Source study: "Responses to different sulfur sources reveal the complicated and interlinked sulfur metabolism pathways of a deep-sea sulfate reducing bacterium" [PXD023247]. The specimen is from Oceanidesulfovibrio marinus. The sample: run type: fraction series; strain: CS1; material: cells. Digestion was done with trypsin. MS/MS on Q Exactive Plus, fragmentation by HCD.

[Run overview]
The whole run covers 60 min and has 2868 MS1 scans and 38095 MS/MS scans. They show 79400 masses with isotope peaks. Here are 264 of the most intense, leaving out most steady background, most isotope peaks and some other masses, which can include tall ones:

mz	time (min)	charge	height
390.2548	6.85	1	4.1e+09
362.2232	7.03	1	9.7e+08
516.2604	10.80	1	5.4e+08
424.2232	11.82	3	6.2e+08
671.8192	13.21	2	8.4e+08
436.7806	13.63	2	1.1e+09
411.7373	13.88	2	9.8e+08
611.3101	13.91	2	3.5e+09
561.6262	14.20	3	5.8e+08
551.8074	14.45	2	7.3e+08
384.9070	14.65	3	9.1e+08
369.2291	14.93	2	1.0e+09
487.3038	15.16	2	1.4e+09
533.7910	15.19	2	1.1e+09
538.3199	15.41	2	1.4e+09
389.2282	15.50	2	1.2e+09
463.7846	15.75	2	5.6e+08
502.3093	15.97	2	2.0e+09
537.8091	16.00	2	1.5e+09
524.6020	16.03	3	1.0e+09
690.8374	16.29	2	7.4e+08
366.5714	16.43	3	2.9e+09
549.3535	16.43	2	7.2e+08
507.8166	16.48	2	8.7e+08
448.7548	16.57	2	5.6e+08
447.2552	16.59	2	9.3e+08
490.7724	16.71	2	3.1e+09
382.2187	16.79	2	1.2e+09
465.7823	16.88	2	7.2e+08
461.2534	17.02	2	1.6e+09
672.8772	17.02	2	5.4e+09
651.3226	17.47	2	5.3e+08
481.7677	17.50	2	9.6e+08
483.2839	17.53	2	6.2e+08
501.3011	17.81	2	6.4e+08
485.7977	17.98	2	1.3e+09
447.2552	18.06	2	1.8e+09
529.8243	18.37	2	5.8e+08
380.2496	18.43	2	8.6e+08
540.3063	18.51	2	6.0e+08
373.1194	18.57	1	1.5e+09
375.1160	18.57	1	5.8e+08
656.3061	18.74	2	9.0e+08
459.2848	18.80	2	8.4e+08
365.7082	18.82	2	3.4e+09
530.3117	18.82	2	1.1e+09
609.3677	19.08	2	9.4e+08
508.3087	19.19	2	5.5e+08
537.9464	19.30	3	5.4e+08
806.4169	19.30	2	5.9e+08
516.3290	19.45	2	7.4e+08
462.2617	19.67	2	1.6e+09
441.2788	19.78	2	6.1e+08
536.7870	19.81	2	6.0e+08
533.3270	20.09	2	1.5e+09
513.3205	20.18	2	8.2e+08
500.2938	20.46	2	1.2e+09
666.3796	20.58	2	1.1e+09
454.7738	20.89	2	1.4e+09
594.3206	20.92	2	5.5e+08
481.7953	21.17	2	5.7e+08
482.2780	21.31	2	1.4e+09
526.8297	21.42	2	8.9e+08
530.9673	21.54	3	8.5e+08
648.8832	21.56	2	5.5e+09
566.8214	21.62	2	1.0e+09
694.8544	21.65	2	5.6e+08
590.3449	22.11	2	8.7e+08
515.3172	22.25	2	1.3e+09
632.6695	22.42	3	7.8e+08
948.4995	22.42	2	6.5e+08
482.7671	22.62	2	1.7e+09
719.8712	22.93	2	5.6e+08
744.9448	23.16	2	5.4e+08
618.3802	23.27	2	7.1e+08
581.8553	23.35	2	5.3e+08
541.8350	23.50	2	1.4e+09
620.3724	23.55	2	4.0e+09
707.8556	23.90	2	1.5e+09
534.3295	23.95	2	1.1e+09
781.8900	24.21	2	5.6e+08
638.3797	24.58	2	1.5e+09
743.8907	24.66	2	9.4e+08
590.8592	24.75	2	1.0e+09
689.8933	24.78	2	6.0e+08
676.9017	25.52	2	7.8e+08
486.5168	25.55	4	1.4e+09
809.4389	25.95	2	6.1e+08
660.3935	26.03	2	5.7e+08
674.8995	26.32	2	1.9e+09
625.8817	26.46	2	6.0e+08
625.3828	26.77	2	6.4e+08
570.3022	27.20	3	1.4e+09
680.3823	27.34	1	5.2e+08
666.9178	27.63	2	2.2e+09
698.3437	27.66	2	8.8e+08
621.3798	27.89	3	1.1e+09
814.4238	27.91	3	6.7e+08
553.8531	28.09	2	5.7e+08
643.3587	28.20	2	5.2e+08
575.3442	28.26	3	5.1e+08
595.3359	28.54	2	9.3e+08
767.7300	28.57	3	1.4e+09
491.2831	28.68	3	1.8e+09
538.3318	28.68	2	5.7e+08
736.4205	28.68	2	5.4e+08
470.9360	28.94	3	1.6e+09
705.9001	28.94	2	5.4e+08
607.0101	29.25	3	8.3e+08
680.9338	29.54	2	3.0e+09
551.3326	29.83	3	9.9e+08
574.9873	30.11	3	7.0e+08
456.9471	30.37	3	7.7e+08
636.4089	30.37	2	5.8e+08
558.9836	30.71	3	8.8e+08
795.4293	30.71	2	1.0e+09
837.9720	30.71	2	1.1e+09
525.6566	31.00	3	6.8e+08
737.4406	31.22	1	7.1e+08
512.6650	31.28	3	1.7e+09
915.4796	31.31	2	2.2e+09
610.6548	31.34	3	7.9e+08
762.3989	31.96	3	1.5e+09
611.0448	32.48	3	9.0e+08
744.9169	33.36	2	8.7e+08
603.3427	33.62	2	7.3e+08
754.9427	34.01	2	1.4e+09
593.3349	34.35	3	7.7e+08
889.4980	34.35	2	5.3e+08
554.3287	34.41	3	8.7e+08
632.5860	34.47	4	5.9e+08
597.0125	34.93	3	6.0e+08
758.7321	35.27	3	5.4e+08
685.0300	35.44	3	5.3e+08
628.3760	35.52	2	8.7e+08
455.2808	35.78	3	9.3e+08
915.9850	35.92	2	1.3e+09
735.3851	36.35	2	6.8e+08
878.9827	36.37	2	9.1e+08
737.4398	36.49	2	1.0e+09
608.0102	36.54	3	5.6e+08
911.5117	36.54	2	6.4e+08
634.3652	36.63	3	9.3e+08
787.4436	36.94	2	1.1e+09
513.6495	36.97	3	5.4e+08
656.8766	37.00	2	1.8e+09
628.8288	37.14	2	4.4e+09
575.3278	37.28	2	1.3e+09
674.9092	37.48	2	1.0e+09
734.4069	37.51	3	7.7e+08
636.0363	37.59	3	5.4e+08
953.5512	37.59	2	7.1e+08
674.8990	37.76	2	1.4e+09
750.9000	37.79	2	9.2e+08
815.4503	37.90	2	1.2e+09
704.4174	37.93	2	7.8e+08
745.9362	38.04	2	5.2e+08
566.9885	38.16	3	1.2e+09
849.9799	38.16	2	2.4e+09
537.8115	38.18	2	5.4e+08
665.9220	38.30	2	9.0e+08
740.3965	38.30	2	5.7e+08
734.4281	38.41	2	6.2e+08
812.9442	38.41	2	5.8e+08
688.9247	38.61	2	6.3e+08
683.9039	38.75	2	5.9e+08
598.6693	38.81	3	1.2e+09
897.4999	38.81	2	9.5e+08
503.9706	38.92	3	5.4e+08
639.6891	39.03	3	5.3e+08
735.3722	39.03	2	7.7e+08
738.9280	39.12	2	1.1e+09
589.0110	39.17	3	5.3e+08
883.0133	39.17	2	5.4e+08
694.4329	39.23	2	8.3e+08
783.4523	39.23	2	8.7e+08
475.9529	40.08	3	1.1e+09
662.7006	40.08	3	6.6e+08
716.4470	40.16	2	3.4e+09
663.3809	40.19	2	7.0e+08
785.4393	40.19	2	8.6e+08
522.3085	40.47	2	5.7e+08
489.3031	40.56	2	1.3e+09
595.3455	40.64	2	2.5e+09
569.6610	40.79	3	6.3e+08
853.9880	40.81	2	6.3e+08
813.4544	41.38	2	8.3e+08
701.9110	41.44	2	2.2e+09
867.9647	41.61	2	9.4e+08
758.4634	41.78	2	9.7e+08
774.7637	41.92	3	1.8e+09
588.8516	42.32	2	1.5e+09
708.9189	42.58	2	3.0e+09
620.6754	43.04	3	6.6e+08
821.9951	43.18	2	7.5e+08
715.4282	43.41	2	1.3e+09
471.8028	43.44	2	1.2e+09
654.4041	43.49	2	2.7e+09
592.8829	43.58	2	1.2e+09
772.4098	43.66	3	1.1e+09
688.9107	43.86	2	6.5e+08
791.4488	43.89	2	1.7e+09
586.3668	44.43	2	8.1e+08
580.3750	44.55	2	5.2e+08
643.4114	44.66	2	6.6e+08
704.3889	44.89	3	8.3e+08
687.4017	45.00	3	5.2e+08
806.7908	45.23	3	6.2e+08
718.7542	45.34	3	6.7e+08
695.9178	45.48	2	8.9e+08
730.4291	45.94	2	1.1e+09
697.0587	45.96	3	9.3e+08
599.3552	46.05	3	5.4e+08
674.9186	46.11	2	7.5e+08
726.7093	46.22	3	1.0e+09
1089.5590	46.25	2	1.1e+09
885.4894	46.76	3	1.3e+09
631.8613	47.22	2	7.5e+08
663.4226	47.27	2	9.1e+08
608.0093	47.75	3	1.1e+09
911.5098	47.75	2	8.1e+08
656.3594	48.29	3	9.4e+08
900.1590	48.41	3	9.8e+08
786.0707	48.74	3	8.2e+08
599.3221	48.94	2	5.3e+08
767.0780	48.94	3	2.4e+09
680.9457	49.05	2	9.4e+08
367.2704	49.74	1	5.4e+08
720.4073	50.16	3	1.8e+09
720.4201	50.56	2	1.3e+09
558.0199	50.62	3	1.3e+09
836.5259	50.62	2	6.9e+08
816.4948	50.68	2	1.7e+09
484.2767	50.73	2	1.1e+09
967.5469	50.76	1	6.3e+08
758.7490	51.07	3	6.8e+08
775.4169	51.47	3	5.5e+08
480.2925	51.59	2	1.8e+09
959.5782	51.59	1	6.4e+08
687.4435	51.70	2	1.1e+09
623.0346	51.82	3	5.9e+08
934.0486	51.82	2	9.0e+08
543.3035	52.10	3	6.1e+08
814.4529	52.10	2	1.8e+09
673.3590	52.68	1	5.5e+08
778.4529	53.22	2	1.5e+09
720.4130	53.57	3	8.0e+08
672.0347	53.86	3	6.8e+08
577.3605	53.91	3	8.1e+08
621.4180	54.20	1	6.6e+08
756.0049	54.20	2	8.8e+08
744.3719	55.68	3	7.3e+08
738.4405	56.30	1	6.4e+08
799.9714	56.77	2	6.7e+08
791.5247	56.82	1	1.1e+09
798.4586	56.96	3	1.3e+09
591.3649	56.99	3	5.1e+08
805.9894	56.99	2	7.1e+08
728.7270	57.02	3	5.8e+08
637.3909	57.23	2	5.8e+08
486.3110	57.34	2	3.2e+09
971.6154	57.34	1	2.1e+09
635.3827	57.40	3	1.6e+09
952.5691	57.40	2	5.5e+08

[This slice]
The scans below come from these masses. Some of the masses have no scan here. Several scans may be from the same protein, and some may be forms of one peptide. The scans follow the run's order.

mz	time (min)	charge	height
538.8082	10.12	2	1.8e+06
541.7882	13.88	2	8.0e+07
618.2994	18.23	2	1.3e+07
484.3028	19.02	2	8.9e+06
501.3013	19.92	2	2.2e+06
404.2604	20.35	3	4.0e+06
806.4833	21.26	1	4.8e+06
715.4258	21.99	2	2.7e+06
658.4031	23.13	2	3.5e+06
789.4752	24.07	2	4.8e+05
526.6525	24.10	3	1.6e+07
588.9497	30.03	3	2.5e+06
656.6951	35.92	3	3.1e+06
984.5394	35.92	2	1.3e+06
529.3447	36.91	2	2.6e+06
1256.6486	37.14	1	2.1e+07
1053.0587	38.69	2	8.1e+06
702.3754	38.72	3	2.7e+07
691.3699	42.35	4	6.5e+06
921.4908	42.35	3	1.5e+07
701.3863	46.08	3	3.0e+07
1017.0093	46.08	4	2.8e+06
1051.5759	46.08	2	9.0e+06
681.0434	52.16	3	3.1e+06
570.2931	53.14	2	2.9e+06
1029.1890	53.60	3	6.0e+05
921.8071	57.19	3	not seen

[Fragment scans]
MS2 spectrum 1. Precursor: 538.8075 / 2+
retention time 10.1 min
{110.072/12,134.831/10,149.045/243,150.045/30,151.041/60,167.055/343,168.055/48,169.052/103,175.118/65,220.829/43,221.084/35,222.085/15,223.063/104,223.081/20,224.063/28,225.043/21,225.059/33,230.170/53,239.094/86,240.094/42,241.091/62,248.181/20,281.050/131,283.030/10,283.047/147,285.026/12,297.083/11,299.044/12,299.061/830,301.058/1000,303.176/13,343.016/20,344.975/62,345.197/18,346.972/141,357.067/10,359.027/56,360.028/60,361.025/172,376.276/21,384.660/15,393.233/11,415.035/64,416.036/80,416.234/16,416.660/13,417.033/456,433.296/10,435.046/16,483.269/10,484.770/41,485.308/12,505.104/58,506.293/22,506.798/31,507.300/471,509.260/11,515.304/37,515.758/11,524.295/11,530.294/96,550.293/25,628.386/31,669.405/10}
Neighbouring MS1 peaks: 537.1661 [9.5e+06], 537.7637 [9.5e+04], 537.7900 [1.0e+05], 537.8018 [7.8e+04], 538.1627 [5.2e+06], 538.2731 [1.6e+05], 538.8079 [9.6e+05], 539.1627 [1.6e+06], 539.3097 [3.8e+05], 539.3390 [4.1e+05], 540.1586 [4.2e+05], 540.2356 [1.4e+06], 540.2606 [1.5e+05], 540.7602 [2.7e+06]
Possible sequences: unassigned

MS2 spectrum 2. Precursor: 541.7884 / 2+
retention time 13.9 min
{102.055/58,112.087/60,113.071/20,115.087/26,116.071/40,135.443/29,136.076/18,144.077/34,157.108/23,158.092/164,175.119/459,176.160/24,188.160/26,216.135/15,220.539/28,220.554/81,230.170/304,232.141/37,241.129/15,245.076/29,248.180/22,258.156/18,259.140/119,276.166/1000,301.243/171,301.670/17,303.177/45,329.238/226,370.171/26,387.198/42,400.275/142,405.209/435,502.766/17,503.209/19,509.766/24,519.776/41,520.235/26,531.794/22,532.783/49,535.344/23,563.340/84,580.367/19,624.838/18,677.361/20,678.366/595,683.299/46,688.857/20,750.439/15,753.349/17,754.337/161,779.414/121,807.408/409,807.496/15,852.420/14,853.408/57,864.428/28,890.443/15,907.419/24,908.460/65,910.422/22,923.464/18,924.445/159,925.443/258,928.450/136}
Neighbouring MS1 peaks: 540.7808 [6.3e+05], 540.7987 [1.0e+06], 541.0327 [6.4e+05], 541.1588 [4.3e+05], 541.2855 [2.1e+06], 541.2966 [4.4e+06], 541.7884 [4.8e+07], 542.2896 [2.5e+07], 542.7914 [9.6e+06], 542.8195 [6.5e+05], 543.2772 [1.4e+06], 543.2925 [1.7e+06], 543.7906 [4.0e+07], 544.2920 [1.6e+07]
Possible sequences:
1. [+229.1629]-VAYDETR (prob. 0.99)
Fragment ions: Imm-E = 102.06; Imm-R-NH3 = 112.09; Imm-Y = 136.08; y1-H2O = 157.11; y1-NH3 = 158.09; y1 = 175.12; intact tag = 230.17; internal-DE = 245.08; y2-H2O = 258.16; y2-NH3 = 259.14; y2 = 276.17; a1 = 301.24; b1 = 329.24; y3-H2O = 387.20; b2 = 400.28; y3 = 405.21; y4-NH3 = 503.21; y4 = 520.24; parent-H2O++ = 532.78; a3 = 535.34; b3 = 563.34; b4 = 678.37; y5 = 683.30; y6 = 754.34; a5 = 779.41; b5 = 807.41; b6-H2O = 890.44; b6 = 908.46

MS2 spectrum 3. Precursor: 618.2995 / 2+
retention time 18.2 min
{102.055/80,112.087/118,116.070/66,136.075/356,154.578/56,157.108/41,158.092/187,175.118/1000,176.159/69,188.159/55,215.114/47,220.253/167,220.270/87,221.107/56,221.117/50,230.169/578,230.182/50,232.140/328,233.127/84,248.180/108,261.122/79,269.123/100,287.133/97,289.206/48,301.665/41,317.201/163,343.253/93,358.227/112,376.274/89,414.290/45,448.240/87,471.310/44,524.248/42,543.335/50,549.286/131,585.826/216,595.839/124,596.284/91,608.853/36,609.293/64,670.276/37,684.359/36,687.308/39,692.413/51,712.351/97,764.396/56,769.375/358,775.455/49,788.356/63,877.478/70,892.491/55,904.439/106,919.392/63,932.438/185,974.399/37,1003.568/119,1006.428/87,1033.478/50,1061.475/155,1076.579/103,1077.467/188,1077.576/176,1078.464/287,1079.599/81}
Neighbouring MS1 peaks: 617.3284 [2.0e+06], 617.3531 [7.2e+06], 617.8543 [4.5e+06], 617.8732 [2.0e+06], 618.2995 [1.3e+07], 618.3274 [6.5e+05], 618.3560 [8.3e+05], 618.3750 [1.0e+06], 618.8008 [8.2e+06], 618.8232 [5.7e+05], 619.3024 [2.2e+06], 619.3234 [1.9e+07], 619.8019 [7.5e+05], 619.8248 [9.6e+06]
Possible sequences:
1. [+229.1629]-SMTYGYER (prob. 0.99)
Fragment ions: Imm-E = 102.06; Imm-R-NH3 = 112.09; Imm-Y = 136.08; y1-H2O = 157.11; y1-NH3 = 158.09; y1 = 175.12; intact tag = 230.17; y2-NH3 = 287.13; a1 = 289.21; b1 = 317.20; b2 = 448.24; y4 = 524.25; b3 = 549.29; parent-H2O++ = 609.29; y5-NH3 = 670.28; a4 = 684.36; y5 = 687.31; b4 = 712.35; b5 = 769.38; y6 = 788.36; a6 = 904.44; y7 = 919.39; b6 = 932.44; a7 = 1033.48; b7 = 1061.48

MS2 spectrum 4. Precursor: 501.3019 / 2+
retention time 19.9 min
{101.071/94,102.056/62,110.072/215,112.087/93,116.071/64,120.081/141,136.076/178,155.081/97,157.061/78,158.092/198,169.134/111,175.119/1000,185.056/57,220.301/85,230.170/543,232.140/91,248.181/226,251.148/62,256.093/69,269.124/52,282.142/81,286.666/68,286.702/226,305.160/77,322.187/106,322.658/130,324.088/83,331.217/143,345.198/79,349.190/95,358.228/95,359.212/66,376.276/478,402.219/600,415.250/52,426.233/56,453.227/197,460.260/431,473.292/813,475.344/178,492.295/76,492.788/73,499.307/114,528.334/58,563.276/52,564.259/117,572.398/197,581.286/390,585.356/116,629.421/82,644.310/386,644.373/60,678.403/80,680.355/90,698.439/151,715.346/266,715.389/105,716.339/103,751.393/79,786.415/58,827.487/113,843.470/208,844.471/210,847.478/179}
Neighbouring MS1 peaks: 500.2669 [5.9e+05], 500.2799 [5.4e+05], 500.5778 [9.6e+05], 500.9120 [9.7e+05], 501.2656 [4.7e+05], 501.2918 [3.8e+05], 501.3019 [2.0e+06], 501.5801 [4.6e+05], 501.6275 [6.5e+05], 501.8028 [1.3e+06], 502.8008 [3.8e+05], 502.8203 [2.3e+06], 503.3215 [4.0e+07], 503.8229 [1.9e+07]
Possible sequences:
1. [+229.1629]-QGLGLER (prob. 0.75)
2. anything else (prob. 0.25)
Fragment ions: Imm-Q = 101.07; Imm-E = 102.06; Imm-R-NH3 = 112.09; y1-NH3 = 158.09; y1 = 175.12; intact tag = 230.17; b1 = 358.23; b2 = 415.25; parent-H2O++ = 492.30; parent-NH3++ = 492.79; b3 = 528.33; b4 = 585.36; y6 = 644.37; b5 = 698.44; b6 = 827.49

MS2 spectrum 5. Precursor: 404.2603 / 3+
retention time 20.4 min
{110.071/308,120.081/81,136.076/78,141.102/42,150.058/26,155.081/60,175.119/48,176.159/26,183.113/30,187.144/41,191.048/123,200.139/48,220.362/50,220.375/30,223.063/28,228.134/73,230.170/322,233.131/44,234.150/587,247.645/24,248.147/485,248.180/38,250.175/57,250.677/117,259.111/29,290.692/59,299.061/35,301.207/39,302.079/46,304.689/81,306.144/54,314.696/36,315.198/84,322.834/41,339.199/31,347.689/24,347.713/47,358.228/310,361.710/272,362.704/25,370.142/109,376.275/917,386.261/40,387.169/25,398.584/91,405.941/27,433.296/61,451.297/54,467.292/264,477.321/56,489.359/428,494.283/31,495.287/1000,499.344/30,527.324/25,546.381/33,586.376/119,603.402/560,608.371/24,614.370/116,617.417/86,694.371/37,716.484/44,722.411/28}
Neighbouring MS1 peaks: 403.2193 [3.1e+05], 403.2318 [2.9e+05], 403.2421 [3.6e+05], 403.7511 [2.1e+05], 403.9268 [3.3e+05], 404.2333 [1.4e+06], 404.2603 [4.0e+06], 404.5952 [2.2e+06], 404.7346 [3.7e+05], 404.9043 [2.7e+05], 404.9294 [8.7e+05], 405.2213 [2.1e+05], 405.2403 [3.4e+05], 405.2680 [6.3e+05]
Possible sequences:
1. [+229.1629]-AGHINLK[+229.1629] (prob. 0.99)
Fragment ions: Imm-H = 110.07; internal-IN-CO = 200.14; internal-IN = 228.13; intact tag = 230.17; b3++ = 248.15; b1 = 301.21; b4++ = 304.69; b2 = 358.23; b5++ = 361.71; y1 = 376.28; parent-NH3+++ = 398.58; a3 = 467.29; y2 = 489.36; b3 = 495.29; y3-NH3 = 586.38; y3 = 603.40; b4 = 608.37; y4 = 716.48; b5 = 722.41

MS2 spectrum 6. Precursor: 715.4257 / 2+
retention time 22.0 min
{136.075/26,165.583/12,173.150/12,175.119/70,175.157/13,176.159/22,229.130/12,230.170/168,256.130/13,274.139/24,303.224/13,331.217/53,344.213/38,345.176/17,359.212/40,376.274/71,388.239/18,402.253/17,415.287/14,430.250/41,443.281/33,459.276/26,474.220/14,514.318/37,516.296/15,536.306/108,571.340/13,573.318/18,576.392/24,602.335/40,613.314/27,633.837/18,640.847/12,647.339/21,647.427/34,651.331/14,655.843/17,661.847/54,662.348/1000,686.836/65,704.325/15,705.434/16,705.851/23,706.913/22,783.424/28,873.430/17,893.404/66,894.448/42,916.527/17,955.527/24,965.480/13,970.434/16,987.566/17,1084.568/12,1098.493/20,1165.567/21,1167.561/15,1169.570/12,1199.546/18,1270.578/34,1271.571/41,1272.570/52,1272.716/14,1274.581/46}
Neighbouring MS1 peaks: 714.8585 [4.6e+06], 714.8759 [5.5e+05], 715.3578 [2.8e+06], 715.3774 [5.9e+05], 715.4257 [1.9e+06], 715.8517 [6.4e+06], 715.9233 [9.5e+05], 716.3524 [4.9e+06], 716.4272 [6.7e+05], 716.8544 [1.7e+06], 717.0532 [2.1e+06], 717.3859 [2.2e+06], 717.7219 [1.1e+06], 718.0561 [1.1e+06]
Possible sequences:
1. [+229.1629]-NVAGPDATVK[+229.1629] (prob. 0.85)
2. anything else (prob. 0.15)
Fragment ions: intact tag = 230.17; b1 = 344.21; y1 = 376.27; a2 = 415.29; b2 = 443.28; b3 = 514.32; b4 = 571.34; y3 = 576.39; y4 = 647.43; parent-NH3++ = 706.91; b6 = 783.42; y7 = 916.53; y8 = 987.57

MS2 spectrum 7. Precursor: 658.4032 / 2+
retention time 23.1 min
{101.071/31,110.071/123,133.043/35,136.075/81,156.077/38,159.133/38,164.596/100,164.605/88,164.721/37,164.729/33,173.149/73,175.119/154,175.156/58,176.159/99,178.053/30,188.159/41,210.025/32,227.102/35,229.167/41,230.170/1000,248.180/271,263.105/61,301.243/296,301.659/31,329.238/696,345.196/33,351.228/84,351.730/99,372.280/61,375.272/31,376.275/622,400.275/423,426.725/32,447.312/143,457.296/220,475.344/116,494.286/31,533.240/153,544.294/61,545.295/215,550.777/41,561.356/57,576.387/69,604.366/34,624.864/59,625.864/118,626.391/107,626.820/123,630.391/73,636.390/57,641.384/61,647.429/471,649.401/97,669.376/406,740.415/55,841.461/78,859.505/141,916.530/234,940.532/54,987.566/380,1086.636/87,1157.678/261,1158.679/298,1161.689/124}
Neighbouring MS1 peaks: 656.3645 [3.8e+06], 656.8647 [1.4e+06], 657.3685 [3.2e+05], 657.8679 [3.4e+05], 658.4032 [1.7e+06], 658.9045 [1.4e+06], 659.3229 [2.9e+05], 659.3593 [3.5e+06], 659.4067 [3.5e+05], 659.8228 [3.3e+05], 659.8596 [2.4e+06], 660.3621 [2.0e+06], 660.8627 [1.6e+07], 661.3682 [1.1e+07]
Against scan 6, this peptide measures about 114.05 Da lighter. Shared peaks include scan 6's y1, y3, y4, y7 and y8. Shifted by that mass: scan 6's b2 to 329.24 (b1 here), b3 to 400.28 (b2 here), b4 to 457.30 (b3 here), b6 to 669.38 (b5 here).
Possible sequences:
1. [+229.1629]-VAGPDATVK[+229.1629] (prob. 0.99)
Fragment ions: intact tag = 230.17; a1 = 301.24; b1 = 329.24; a2 = 372.28; y1 = 376.28; b2 = 400.28; b3 = 457.30; y2 = 475.34; y8++ = 494.29; y3 = 576.39; a5 = 641.38; y4 = 647.43; parent-H2O++ = 649.40; b5 = 669.38; b6 = 740.42; b7 = 841.46; y6 = 859.51; y7 = 916.53; b8 = 940.53; y8 = 987.57

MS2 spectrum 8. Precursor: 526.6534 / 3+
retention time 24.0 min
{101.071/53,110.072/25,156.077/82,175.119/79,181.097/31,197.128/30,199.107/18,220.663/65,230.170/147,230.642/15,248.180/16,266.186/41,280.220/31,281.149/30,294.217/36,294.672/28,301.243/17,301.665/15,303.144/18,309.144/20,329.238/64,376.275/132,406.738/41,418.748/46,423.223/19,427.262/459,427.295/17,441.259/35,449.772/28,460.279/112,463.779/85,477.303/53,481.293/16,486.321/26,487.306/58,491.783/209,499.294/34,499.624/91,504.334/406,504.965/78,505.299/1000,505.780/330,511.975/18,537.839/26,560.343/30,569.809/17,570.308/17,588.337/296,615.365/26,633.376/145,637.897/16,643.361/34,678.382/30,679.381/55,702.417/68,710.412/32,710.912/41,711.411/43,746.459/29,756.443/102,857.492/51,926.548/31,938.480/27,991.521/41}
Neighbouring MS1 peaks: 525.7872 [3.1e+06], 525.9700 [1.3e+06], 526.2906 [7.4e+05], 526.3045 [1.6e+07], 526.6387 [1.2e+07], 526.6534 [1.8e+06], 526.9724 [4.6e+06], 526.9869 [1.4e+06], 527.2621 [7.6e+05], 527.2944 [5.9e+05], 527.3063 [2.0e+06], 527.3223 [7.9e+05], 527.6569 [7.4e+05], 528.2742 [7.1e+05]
Possible sequences:
1. [+229.1629]-K[+229.1629]PGYGLVTER (prob. 0.90)
Fragment ions: y1 = 175.12; intact tag = 230.17; b1++ = 294.22; b5++ = 481.29; b6++ = 537.84; b8++ = 637.90; b9++ = 702.42; y9 = 991.52

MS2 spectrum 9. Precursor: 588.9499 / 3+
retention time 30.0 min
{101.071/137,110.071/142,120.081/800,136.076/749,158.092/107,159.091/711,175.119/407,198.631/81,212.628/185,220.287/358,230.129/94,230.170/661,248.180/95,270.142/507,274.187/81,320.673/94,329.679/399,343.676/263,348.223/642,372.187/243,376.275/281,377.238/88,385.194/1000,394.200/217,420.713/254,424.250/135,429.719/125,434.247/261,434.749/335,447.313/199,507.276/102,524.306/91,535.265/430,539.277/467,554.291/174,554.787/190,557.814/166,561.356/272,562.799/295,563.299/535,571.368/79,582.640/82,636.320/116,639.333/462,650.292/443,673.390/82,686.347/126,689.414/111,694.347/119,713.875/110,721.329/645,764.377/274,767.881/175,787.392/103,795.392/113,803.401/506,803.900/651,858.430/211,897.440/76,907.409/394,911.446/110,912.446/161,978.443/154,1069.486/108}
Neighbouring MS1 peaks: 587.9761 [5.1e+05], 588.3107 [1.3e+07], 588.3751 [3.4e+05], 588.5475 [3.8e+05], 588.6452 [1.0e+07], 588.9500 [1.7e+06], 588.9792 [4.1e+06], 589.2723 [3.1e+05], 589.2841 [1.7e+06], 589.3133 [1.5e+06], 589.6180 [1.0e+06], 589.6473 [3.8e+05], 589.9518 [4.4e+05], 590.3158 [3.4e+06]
Possible sequences:
1. [+229.1629]-GHDFTAWADTC[+57.0215]VR (prob. 0.99)
Fragment ions: Imm-H = 110.07; Imm-F = 120.08; y1-NH3 = 158.09; Imm-W = 159.09; y1 = 175.12; b2++ = 212.63; intact tag = 230.17; b3++ = 270.14; y2 = 274.19; b4++ = 343.68; b5-H2O++ = 385.19; b5++ = 394.20; b6-H2O++ = 420.71; b2 = 424.25; b6++ = 429.72; y4 = 535.27; b3 = 539.28; y5 = 650.29; b4 = 686.35; y6 = 721.33; b5 = 787.39; b6 = 858.43; y7 = 907.41; y8 = 978.44

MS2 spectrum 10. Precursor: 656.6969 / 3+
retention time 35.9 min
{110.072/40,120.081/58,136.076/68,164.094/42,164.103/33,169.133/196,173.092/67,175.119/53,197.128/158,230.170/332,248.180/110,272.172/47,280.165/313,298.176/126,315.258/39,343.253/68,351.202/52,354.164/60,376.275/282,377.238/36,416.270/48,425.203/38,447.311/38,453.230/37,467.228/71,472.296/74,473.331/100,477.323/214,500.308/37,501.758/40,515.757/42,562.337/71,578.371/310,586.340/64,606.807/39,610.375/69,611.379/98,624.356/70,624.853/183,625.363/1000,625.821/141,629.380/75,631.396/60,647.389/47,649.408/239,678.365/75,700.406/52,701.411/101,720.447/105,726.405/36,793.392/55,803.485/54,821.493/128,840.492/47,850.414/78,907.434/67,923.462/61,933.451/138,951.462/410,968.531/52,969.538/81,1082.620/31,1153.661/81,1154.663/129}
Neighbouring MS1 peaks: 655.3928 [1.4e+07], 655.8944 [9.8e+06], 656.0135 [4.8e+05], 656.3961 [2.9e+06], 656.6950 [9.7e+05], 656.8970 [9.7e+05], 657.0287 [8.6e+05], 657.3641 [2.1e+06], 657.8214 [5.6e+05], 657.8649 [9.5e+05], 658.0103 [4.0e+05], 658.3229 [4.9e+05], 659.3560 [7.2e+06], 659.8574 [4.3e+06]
Possible sequences:
1. [+229.1629]-SVFDDGTPVTAATTK[+229.1629] (prob. 0.99)
Fragment ions: Imm-F = 120.08; intact tag = 230.17; internal-TPV-H2O = 280.17; internal-TPV = 298.18; y1 = 376.28; b2 = 416.27; y2 = 477.32; y8-H2O++ = 500.31; y3 = 578.37; y4-H2O = 631.40; y4 = 649.41; b4 = 678.37; y5 = 720.45; b5 = 793.39; y6-H2O = 803.49; y6 = 821.49; b6 = 850.41; a7 = 923.46; b7-H2O = 933.45; b7 = 951.46

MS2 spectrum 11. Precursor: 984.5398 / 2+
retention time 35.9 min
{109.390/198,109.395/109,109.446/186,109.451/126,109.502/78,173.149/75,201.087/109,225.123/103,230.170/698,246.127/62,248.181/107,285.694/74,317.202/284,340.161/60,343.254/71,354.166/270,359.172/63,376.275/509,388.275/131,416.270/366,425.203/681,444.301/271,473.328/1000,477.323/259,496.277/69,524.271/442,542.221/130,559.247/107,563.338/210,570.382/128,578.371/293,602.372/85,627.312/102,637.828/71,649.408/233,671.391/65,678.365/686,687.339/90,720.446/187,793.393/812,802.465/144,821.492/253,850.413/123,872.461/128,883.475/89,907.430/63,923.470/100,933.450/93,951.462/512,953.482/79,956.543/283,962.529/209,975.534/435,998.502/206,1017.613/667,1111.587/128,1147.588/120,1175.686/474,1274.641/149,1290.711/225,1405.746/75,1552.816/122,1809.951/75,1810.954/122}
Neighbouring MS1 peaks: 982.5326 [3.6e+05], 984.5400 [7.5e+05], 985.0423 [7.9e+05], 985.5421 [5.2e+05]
Same neutral mass as scan 10, in a different charge state and at about the same time. The peaks in common include scan 10's b6, b7, y1, y2, y3, y4, y5 and y6.
Possible sequences:
1. [+229.1629]-SVFDDGTPVTAATTK[+229.1629] (prob. 0.99)
Fragment ions: intact tag = 230.17; b1 = 317.20; y1 = 376.28; a2 = 388.28; b2 = 416.27; y2 = 477.32; b3 = 563.34; y3 = 578.37; y4 = 649.41; b4 = 678.37; y5 = 720.45; b5 = 793.39; y6 = 821.49; b6 = 850.41; a7 = 923.47; b7-H2O = 933.45; b7 = 951.46; parent-H2O++ = 975.53; y8 = 1017.61; b9 = 1147.59; y10 = 1175.69; y11 = 1290.71; y12 = 1405.75; y13 = 1552.82

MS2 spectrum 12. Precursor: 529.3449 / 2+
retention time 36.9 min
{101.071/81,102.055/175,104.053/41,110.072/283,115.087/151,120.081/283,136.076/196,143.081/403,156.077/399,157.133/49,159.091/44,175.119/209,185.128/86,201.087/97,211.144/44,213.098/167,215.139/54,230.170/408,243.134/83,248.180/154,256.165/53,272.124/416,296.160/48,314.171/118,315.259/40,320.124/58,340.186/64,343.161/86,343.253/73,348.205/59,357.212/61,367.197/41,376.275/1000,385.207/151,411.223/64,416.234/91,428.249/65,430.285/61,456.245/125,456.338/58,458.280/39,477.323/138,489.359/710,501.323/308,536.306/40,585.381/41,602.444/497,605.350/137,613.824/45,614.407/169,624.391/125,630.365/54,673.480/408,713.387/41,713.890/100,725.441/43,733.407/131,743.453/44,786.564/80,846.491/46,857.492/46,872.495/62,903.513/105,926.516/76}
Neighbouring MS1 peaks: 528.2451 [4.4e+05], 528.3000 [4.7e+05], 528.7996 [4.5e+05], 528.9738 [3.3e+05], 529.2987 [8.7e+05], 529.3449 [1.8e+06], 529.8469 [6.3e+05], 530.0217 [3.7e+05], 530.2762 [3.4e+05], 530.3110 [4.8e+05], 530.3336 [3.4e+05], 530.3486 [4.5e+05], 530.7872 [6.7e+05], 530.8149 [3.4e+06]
Possible sequences:
1. AAELALLK[+229.1629] (prob. 0.99)
Fragment ions: Imm-E = 102.06; a2 = 115.09; b2 = 143.08; internal-LA-CO = 157.13; internal-LA = 185.13; internal-AE = 201.09; internal-EL-CO = 215.14; intact tag = 230.17; internal-EL = 243.13; b3 = 272.12; internal-AEL-H2O = 296.16; internal-AEL = 314.17; a4 = 357.21; b4-H2O = 367.20; y1 = 376.28; b4 = 385.21; a5 = 428.25; b5 = 456.25; y2 = 489.36; y3 = 602.44; y4 = 673.48; y5 = 786.56

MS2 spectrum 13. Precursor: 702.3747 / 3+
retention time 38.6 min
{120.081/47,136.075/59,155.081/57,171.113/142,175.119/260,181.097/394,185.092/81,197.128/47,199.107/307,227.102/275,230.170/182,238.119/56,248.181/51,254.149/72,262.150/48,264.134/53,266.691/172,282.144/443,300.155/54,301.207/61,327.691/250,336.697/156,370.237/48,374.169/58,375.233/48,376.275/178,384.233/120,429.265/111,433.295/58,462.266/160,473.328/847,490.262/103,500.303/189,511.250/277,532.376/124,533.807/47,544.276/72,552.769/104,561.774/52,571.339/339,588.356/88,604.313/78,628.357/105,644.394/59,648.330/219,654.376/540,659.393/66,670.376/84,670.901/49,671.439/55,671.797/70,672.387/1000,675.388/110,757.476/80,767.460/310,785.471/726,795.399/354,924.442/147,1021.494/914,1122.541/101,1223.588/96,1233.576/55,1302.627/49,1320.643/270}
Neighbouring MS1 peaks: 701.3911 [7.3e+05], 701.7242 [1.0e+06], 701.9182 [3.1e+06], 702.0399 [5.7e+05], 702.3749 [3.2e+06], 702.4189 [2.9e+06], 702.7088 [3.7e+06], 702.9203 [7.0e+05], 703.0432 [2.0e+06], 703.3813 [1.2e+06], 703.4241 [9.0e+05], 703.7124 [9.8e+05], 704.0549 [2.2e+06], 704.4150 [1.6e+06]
Possible sequences:
1. [+229.1629]-AQAATLPTTPEFGESLSR (prob. 0.99)
Fragment ions: Imm-F = 120.08; internal-PT-CO = 171.11; y1 = 175.12; internal-PT-H2O = 181.10; internal-PT = 199.11; internal-PE = 227.10; intact tag = 230.17; y2 = 262.15; internal-PTT-H2O = 282.14; internal-PTT = 300.16; b1 = 301.21; internal-PEF = 374.17; y3 = 375.23; b2 = 429.27; y4 = 462.27; b3 = 500.30; y9++ = 511.25; y10-H2O++ = 552.77; y10++ = 561.77; b4 = 571.34; a5 = 644.39; y6 = 648.33; b5-H2O = 654.38; b5 = 672.39; a6 = 757.48; b6-H2O = 767.46; b6 = 785.47; y7 = 795.40; y8 = 924.44; y9 = 1021.49; y10 = 1122.54; y11 = 1223.59; y12-H2O = 1302.63; y12 = 1320.64

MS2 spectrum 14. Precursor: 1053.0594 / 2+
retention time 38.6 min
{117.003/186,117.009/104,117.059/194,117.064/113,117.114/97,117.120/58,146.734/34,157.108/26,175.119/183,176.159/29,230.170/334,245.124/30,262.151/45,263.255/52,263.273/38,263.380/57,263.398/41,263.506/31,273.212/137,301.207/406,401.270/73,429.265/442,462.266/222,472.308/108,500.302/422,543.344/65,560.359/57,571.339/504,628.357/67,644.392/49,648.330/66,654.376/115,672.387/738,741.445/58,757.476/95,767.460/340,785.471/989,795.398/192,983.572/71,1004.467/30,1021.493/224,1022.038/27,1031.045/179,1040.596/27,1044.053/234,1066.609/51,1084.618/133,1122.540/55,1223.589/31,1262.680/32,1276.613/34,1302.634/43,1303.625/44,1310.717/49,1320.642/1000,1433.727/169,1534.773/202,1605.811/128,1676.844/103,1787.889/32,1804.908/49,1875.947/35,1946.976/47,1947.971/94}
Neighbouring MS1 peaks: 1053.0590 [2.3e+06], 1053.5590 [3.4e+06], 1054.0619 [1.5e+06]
Same neutral mass as scan 13, in a different charge state and at about the same time. Shared peaks include that scan's y2, y4, y6, y7, y9, y10, y11 and y12.
Possible sequences:
1. [+229.1629]-AQAATLPTTPEFGESLSR (prob. 0.99)
Fragment ions: y1-H2O = 157.11; y1 = 175.12; intact tag = 230.17; y2-NH3 = 245.12; y2 = 262.15; a1 = 273.21; b1 = 301.21; a2 = 401.27; b2 = 429.27; y4 = 462.27; a3 = 472.31; b3 = 500.30; a4 = 543.34; b4 = 571.34; a5 = 644.39; y6 = 648.33; b5-H2O = 654.38; b5 = 672.39; a6 = 757.48; b6-H2O = 767.46; b6 = 785.47; y7 = 795.40; b8 = 983.57; y9-NH3 = 1004.47; y9 = 1021.49; parent-H2O++ = 1044.05; b9-H2O = 1066.61; b9 = 1084.62; y10 = 1122.54; y11 = 1223.59; y12-H2O = 1302.63; y12-NH3 = 1303.63; b11 = 1310.72; y12 = 1320.64; y13 = 1433.73; y14 = 1534.77; y15 = 1605.81; y16 = 1676.84; y17-NH3 = 1787.89; y17 = 1804.91

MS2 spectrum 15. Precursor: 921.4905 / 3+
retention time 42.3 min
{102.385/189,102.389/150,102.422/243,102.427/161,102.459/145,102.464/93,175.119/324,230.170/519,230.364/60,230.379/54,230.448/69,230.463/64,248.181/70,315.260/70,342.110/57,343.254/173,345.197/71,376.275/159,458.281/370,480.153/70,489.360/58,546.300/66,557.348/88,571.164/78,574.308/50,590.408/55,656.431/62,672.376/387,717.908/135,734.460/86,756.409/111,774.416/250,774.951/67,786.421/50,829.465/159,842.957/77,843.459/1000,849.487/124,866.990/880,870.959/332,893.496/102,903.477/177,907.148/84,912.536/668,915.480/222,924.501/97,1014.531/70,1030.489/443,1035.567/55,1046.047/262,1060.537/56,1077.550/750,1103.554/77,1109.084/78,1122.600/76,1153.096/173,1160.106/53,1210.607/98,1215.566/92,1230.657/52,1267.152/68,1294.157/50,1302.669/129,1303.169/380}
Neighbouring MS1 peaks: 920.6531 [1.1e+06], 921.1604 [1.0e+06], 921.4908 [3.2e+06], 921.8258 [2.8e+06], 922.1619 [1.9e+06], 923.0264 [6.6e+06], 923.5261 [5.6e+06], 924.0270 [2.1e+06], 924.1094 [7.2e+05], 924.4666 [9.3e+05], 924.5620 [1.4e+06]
Possible sequences:
1. [+229.1629]-LDVDNEDGQLK[+229.1629]PGMFVTAAQR (prob. 0.99)
Fragment ions: y1 = 175.12; intact tag = 230.17; a1 = 315.26; b1 = 343.25; b2 = 458.28; y5 = 546.30; b3 = 557.35; internal-GQLK[+229.1629] = 656.43; b4 = 672.38; y11++ = 717.91; b5 = 786.42; b11++ = 843.46; y14++ = 866.99; y15++ = 924.50; b7 = 1030.49; y17++ = 1046.05; y10 = 1077.55; y18++ = 1103.55; b16++ = 1109.08; y19++ = 1153.10; y20++ = 1210.61; b9 = 1215.57

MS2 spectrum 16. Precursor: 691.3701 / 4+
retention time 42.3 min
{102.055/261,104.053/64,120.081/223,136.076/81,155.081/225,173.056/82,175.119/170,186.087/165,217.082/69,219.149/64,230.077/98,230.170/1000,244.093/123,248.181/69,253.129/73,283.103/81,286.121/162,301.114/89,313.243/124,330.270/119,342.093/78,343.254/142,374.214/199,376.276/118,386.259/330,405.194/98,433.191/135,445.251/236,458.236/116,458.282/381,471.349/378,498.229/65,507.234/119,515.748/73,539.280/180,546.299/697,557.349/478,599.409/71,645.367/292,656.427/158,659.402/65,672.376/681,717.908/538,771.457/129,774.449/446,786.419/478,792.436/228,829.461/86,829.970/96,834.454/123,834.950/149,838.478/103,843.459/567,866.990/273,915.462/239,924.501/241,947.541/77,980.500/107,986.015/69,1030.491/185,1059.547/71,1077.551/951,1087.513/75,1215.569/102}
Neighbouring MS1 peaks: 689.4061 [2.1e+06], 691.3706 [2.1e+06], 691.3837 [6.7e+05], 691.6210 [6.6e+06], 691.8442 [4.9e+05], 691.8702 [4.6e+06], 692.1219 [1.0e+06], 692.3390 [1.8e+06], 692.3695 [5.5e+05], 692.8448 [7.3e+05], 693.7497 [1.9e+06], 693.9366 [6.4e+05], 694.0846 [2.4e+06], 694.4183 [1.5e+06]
The same neutral mass as scan 15, in a different charge state and at about the same time. Recurring here: that scan's b9, b11++, y1, y5, y10, y11++, y14++ and y15++.
Possible sequences:
1. [+229.1629]-LDVDNEDGQLK[+229.1629]PGMFVTAAQR (prob. 0.99)
Fragment ions: Imm-E = 102.06; Imm-M = 104.05; Imm-F = 120.08; internal-PG = 155.08; internal-DG = 173.06; y1 = 175.12; internal-GQ = 186.09; internal-DN = 230.08; intact tag = 230.17; internal-NE = 244.09; internal-PGM = 286.12; internal-DGQ = 301.11; b1 = 343.25; y3 = 374.21; internal-PGMF = 433.19; y4 = 445.25; b2 = 458.28; internal-LK[+229.1629] = 471.35; y10++ = 539.28; y5 = 546.30; b3 = 557.35; internal-QLK[+229.1629] = 599.41; y6 = 645.37; internal-GQLK[+229.1629] = 656.43; b4 = 672.38; y11++ = 717.91; y12++ = 774.45; b5 = 786.42; y7 = 792.44; y13-NH3++ = 829.97; b11-H2O++ = 834.45; b11-NH3++ = 834.95; y13++ = 838.48; b11++ = 843.46; y14++ = 866.99; b6 = 915.46; y15++ = 924.50; y9 = 980.50; b14++ = 986.02; b7 = 1030.49; b15++ = 1059.55; y10 = 1077.55; b8 = 1087.51; b9 = 1215.57

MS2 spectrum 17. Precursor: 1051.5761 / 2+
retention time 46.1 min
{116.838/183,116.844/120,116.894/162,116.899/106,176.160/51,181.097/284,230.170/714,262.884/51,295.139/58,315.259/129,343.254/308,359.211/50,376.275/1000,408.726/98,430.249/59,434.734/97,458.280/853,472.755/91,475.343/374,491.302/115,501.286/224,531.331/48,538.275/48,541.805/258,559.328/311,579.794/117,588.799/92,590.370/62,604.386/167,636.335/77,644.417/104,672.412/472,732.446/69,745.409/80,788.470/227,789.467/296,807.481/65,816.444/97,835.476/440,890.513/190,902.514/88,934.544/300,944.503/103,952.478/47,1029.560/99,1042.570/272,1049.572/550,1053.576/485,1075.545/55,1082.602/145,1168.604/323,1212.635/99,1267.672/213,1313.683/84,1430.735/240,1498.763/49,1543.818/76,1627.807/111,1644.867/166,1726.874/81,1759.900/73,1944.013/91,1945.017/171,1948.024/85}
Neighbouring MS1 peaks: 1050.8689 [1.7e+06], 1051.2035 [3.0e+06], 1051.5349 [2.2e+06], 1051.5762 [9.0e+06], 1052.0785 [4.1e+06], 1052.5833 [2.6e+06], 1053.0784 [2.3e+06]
Possible sequences:
1. [+229.1629]-LDTLYVDYTGQEVK[+229.1629] (prob. 0.99)
Fragment ions: intact tag = 230.17; a1 = 315.26; b1 = 343.25; y1 = 376.28; b2 = 458.28; y2 = 475.34; a3 = 531.33; b3 = 559.33; y3 = 604.39; a4 = 644.42; b4 = 672.41; y4 = 732.45; y5 = 789.47; a5 = 807.48; b5 = 835.48; y6 = 890.51; b6 = 934.54; parent-H2O++ = 1042.57; b7 = 1049.57; y7 = 1053.58; y8 = 1168.60; b8 = 1212.64; y9 = 1267.67; b9 = 1313.68; y10 = 1430.74; b11 = 1498.76; y11 = 1543.82; b12 = 1627.81; y12 = 1644.87; b13 = 1726.87; y13 = 1759.90

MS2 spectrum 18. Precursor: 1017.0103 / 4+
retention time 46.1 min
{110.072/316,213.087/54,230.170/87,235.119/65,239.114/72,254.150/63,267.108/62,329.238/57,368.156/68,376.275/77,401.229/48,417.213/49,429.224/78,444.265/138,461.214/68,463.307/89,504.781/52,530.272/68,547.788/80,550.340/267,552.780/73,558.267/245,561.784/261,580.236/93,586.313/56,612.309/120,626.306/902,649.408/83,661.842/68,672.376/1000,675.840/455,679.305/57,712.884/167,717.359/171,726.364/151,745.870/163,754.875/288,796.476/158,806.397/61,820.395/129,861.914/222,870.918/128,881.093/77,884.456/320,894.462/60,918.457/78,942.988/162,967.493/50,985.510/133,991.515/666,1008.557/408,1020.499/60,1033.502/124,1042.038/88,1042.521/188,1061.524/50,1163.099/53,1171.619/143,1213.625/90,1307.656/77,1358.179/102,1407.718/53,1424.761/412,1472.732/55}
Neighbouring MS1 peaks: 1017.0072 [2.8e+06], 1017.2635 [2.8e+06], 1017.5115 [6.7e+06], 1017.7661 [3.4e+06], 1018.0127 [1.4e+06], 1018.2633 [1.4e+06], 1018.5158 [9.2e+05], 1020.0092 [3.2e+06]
Possible sequences:
1. [+229.1629]-LGSPDETELVAVVETDMC[+57.0215]GVDAIQFLTSC[+57.0215]TYGK[+229.1629] picked at isotope +1 (prob. 0.45)
2. [+229.1629]-NSGQTC[+57.0215]VC[+57.0215]TNRFYVQDGVYDEFVEK[+229.1629]FSK[+229.1629] (prob. 0.15)
3. anything else (prob. 0.40)
Fragment ions (first sequence): intact tag = 230.17; y1 = 376.28; y5++ = 429.22; y10++ = 717.36; b9 = 1171.62

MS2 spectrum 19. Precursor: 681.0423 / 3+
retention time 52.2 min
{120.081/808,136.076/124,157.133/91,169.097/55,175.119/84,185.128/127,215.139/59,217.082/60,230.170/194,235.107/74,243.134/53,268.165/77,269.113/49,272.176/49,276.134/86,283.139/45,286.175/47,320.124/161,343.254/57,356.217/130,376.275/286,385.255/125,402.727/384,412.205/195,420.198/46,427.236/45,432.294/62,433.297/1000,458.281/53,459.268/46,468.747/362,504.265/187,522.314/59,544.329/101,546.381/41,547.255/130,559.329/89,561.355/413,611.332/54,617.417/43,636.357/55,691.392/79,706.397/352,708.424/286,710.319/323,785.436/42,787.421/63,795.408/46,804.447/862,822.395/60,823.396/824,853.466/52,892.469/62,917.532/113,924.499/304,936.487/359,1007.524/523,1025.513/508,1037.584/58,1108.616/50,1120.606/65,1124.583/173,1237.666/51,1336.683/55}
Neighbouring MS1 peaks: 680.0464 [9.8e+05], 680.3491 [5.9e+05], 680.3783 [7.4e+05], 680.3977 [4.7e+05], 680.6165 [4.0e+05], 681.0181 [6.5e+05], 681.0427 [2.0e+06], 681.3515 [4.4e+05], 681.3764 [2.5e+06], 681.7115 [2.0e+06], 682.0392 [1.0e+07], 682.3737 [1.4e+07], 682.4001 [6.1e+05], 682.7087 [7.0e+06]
Possible sequences:
1. [+229.1629]-LDTFFGDVLPANHPLR (prob. 0.99)
Fragment ions: Imm-F = 120.08; y1 = 175.12; intact tag = 230.17; internal-PAN = 283.14; internal-FGD = 320.12; b1 = 343.25; y3 = 385.26; y7++ = 402.73; internal-PANH = 420.20; b2 = 458.28; y8++ = 459.27; y4 = 522.31; b3 = 559.33; y5 = 636.36; b4 = 706.40; y7-NH3 = 787.42; y7 = 804.45; b5 = 853.47; b6-H2O = 892.47; y8 = 917.53; b7 = 1025.51; b8 = 1124.58; b9 = 1237.67
Likely interfering peptide: [+229.1629]-SDDYLIAITDFQGK[+229.1629], 3+, precursor 682.04. Ions: y1 = 376.28; y2 = 433.30; b3 = 547.26; y3 = 561.36; y4 = 708.42; b4 = 710.32; y6 = 924.50; b6 = 936.49; b7 = 1007.52; y7 = 1037.58; y8 = 1108.62; b8 = 1120.61; b10 = 1336.68

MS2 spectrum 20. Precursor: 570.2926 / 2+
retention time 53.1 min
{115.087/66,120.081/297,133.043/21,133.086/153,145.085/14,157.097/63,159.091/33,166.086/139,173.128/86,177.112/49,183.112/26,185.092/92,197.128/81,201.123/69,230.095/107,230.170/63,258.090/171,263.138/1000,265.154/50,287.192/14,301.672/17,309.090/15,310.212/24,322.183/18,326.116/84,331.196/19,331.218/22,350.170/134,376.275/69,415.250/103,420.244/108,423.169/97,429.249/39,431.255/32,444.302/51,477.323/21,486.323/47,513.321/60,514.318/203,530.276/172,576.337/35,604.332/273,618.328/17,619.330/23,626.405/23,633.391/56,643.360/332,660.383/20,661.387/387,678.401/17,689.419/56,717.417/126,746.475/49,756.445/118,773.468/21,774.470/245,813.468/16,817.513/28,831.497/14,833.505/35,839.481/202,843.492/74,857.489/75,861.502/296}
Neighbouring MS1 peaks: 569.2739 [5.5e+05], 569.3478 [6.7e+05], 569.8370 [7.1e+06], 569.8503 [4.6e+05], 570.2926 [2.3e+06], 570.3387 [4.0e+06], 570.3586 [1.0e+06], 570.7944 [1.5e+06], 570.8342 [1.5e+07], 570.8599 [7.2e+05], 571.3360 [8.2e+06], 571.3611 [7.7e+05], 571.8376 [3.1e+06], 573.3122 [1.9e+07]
Possible sequences:
1. [+229.1629]-TLC[+57.0215]IPC[+57.0215]F (prob. 0.99)
Fragment ions: Imm-F = 120.08; Imm-C(cam) = 133.04; y1 = 166.09; intact tag = 230.17; y2 = 326.12; b1 = 331.22; y3 = 423.17; b2 = 444.30; a3 = 576.34; b3 = 604.33; a4 = 689.42; b4 = 717.42

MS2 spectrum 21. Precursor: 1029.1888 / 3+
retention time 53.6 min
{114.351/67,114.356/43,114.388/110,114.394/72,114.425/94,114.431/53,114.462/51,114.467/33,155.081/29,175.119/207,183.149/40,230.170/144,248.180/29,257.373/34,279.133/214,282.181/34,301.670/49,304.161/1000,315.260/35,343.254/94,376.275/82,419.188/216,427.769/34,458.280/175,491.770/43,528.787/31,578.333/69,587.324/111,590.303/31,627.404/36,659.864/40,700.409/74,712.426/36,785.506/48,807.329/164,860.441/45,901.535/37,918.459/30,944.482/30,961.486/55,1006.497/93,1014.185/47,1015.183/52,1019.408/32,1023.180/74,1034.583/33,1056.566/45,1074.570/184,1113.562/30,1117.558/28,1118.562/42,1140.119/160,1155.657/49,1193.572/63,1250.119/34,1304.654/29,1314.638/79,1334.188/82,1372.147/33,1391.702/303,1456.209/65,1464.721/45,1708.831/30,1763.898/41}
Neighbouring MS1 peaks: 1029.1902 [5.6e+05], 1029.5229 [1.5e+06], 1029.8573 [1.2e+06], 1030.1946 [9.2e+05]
Possible sequences:
1. [+229.1629]-LDEIC[+57.0215]TLPGIAGLAVGTRPDC[+57.0215]LDDER (prob. 0.90)
Fragment ions: internal-PG = 155.08; y1 = 175.12; intact tag = 230.17; y2 = 304.16; a1 = 315.26; b1 = 343.25; y3 = 419.19; b2 = 458.28; b3 = 587.32; b4 = 700.41; y6 = 807.33; b5 = 860.44; b6 = 961.49; y19++ = 1006.50; y8 = 1019.41; parent-H2O+++ = 1023.18; b7-H2O = 1056.57; b7 = 1074.57; y21++ = 1113.56; b20++ = 1140.12; y22++ = 1193.57; y23++ = 1250.12; y24++ = 1314.64; b23++ = 1334.19; y25++ = 1372.15; b24++ = 1391.70; b25++ = 1456.21

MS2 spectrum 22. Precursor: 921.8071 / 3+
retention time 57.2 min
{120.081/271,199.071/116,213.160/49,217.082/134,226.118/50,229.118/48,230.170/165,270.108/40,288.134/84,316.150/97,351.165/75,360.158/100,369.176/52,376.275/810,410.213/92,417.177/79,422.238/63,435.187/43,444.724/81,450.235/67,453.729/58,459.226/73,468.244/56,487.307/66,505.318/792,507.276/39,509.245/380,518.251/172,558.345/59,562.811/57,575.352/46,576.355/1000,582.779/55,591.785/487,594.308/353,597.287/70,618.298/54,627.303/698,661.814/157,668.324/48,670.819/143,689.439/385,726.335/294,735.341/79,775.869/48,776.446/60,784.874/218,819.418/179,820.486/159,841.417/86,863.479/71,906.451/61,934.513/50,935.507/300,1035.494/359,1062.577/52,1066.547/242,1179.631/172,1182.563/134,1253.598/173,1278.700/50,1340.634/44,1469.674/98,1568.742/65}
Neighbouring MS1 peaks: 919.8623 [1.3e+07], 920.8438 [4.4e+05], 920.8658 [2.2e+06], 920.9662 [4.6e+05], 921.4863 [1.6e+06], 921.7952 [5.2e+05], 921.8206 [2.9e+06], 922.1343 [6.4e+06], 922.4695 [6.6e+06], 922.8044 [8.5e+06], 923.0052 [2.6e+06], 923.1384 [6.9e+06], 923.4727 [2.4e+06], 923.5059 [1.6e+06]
Possible sequences:
1. [+229.1629]-ESVPSPAQVLESLVC[+57.0215]ESC[+57.0215]GEK[+229.1629] (prob. 0.35)
2. anything else (prob. 0.65)
Fragment ions: intact tag = 230.17; y1 = 376.28; y2-H2O = 487.31; y2 = 505.32

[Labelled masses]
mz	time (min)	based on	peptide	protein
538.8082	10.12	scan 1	unlabelled	-
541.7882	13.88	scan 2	[+229.1629]-VAYDETR	Efflux RND transporter periplasmic adaptor subunit (A0A6P1ZDY5)
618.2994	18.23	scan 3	[+229.1629]-SMTYGYER	Dehydratase (A0A6P1ZIX0)
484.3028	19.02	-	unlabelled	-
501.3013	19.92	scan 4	[+229.1629]-QGLGLER (uncertain)	TIGR01212 family radical SAM protein (A0ABX6NH42), if the peptide is right
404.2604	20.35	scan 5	[+229.1629]-AGHINLK[+229.1629]	Methyltransferase domain-containing protein (A0ABX6NC21)
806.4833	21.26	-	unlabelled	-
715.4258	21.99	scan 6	[+229.1629]-NVAGPDATVK[+229.1629]	hflK
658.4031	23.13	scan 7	[+229.1629]-VAGPDATVK[+229.1629]	hflK
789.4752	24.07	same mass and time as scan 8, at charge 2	[+229.1629]-K[+229.1629]PGYGLVTER	Dehydratase (A0A6P1ZIX0)
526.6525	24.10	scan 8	[+229.1629]-K[+229.1629]PGYGLVTER	Dehydratase (A0A6P1ZIX0)
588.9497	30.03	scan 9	[+229.1629]-GHDFTAWADTC[+57.0215]VR	TIGR01212 family radical SAM protein (A0ABX6NH42)
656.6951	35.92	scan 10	[+229.1629]-SVFDDGTPVTAATTK[+229.1629]	Methyltransferase domain-containing protein (A0ABX6NC21)
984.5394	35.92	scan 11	[+229.1629]-SVFDDGTPVTAATTK[+229.1629]	Methyltransferase domain-containing protein (A0ABX6NC21)
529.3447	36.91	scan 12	AAELALLK[+229.1629]	Formylmethanofuran dehydrogenase (A0A6P1ZH80)
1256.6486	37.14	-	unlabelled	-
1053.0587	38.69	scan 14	[+229.1629]-AQAATLPTTPEFGESLSR	Efflux RND transporter periplasmic adaptor subunit (A0A6P1ZDY5)
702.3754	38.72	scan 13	[+229.1629]-AQAATLPTTPEFGESLSR	Efflux RND transporter periplasmic adaptor subunit (A0A6P1ZDY5)
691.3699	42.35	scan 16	[+229.1629]-LDVDNEDGQLK[+229.1629]PGMFVTAAQR	Efflux RND transporter periplasmic adaptor subunit (A0A6P1ZDY5)
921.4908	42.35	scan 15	[+229.1629]-LDVDNEDGQLK[+229.1629]PGMFVTAAQR	Efflux RND transporter periplasmic adaptor subunit (A0A6P1ZDY5)
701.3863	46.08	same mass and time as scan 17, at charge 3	[+229.1629]-LDTLYVDYTGQEVK[+229.1629]	Efflux RND transporter periplasmic adaptor subunit (A0A6P1ZDY5)
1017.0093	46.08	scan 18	[+229.1629]-LGSPDETELVAVVETDMC[+57.0215]GVDAIQFLTSC[+57.0215]TYGK[+229.1629] picked at isotope +1 (only a guess)	Formylmethanofuran dehydrogenase (A0A6P1ZH80), if the peptide is right
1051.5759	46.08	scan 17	[+229.1629]-LDTLYVDYTGQEVK[+229.1629]	Efflux RND transporter periplasmic adaptor subunit (A0A6P1ZDY5)
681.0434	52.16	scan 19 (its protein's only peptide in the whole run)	[+229.1629]-LDTFFGDVLPANHPLR	Tetratricopeptide repeat-containing protein (A0ABX6NFJ6) (rests on one peptide)
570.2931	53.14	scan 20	[+229.1629]-TLC[+57.0215]IPC[+57.0215]F	Formylmethanofuran dehydrogenase (A0A6P1ZH80)
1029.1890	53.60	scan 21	[+229.1629]-LDEIC[+57.0215]TLPGIAGLAVGTRPDC[+57.0215]LDDER	TIGR01212 family radical SAM protein (A0ABX6NH42)
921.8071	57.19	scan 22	[+229.1629]-ESVPSPAQVLESLVC[+57.0215]ESC[+57.0215]GEK[+229.1629] (only a guess)	Formylmethanofuran dehydrogenase (A0A6P1ZH80), if the peptide is right

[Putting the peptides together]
- Scans 2, 13, 14, 15, 16 and 17: 4 peptides of Efflux RND transporter periplasmic adaptor subunit (DQK91_16955, A0A6P1ZDY5). These scans cover residues 137-143, 155-168, 334-354 and 588-605 of its 917 residues.
- Scans 3 and 8: 2 peptides of Dehydratase (DQK91_08020, A0A6P1ZIX0). These scans cover residues 79-86 and 114-123 of its 148 residues.
- Scans 5, 10 and 11: 2 peptides of Methyltransferase domain-containing protein (E8L03_01240, A0ABX6NC21). These scans cover residues 86-100 and 340-346 of its 391 residues.
- Scans 6 and 7: 2 peptides of Protein HflK (hflK, A0A6P1ZMT4). These scans cover residues 156-165 of its 364 residues.
- Scans 9 and 21: 2 peptides of TIGR01212 family radical SAM protein (E8L03_13840, A0ABX6NH42). These scans cover residues 158-183 and 218-230 of its 362 residues. Scan 4 may belong here too.
- Scans 12 and 20: 2 peptides of Formylmethanofuran dehydrogenase (DQK91_11175, A0A6P1ZH80). These scans cover residues 30-37 and 190-196 of its 203 residues. Scans 18 and 22 may belong here too.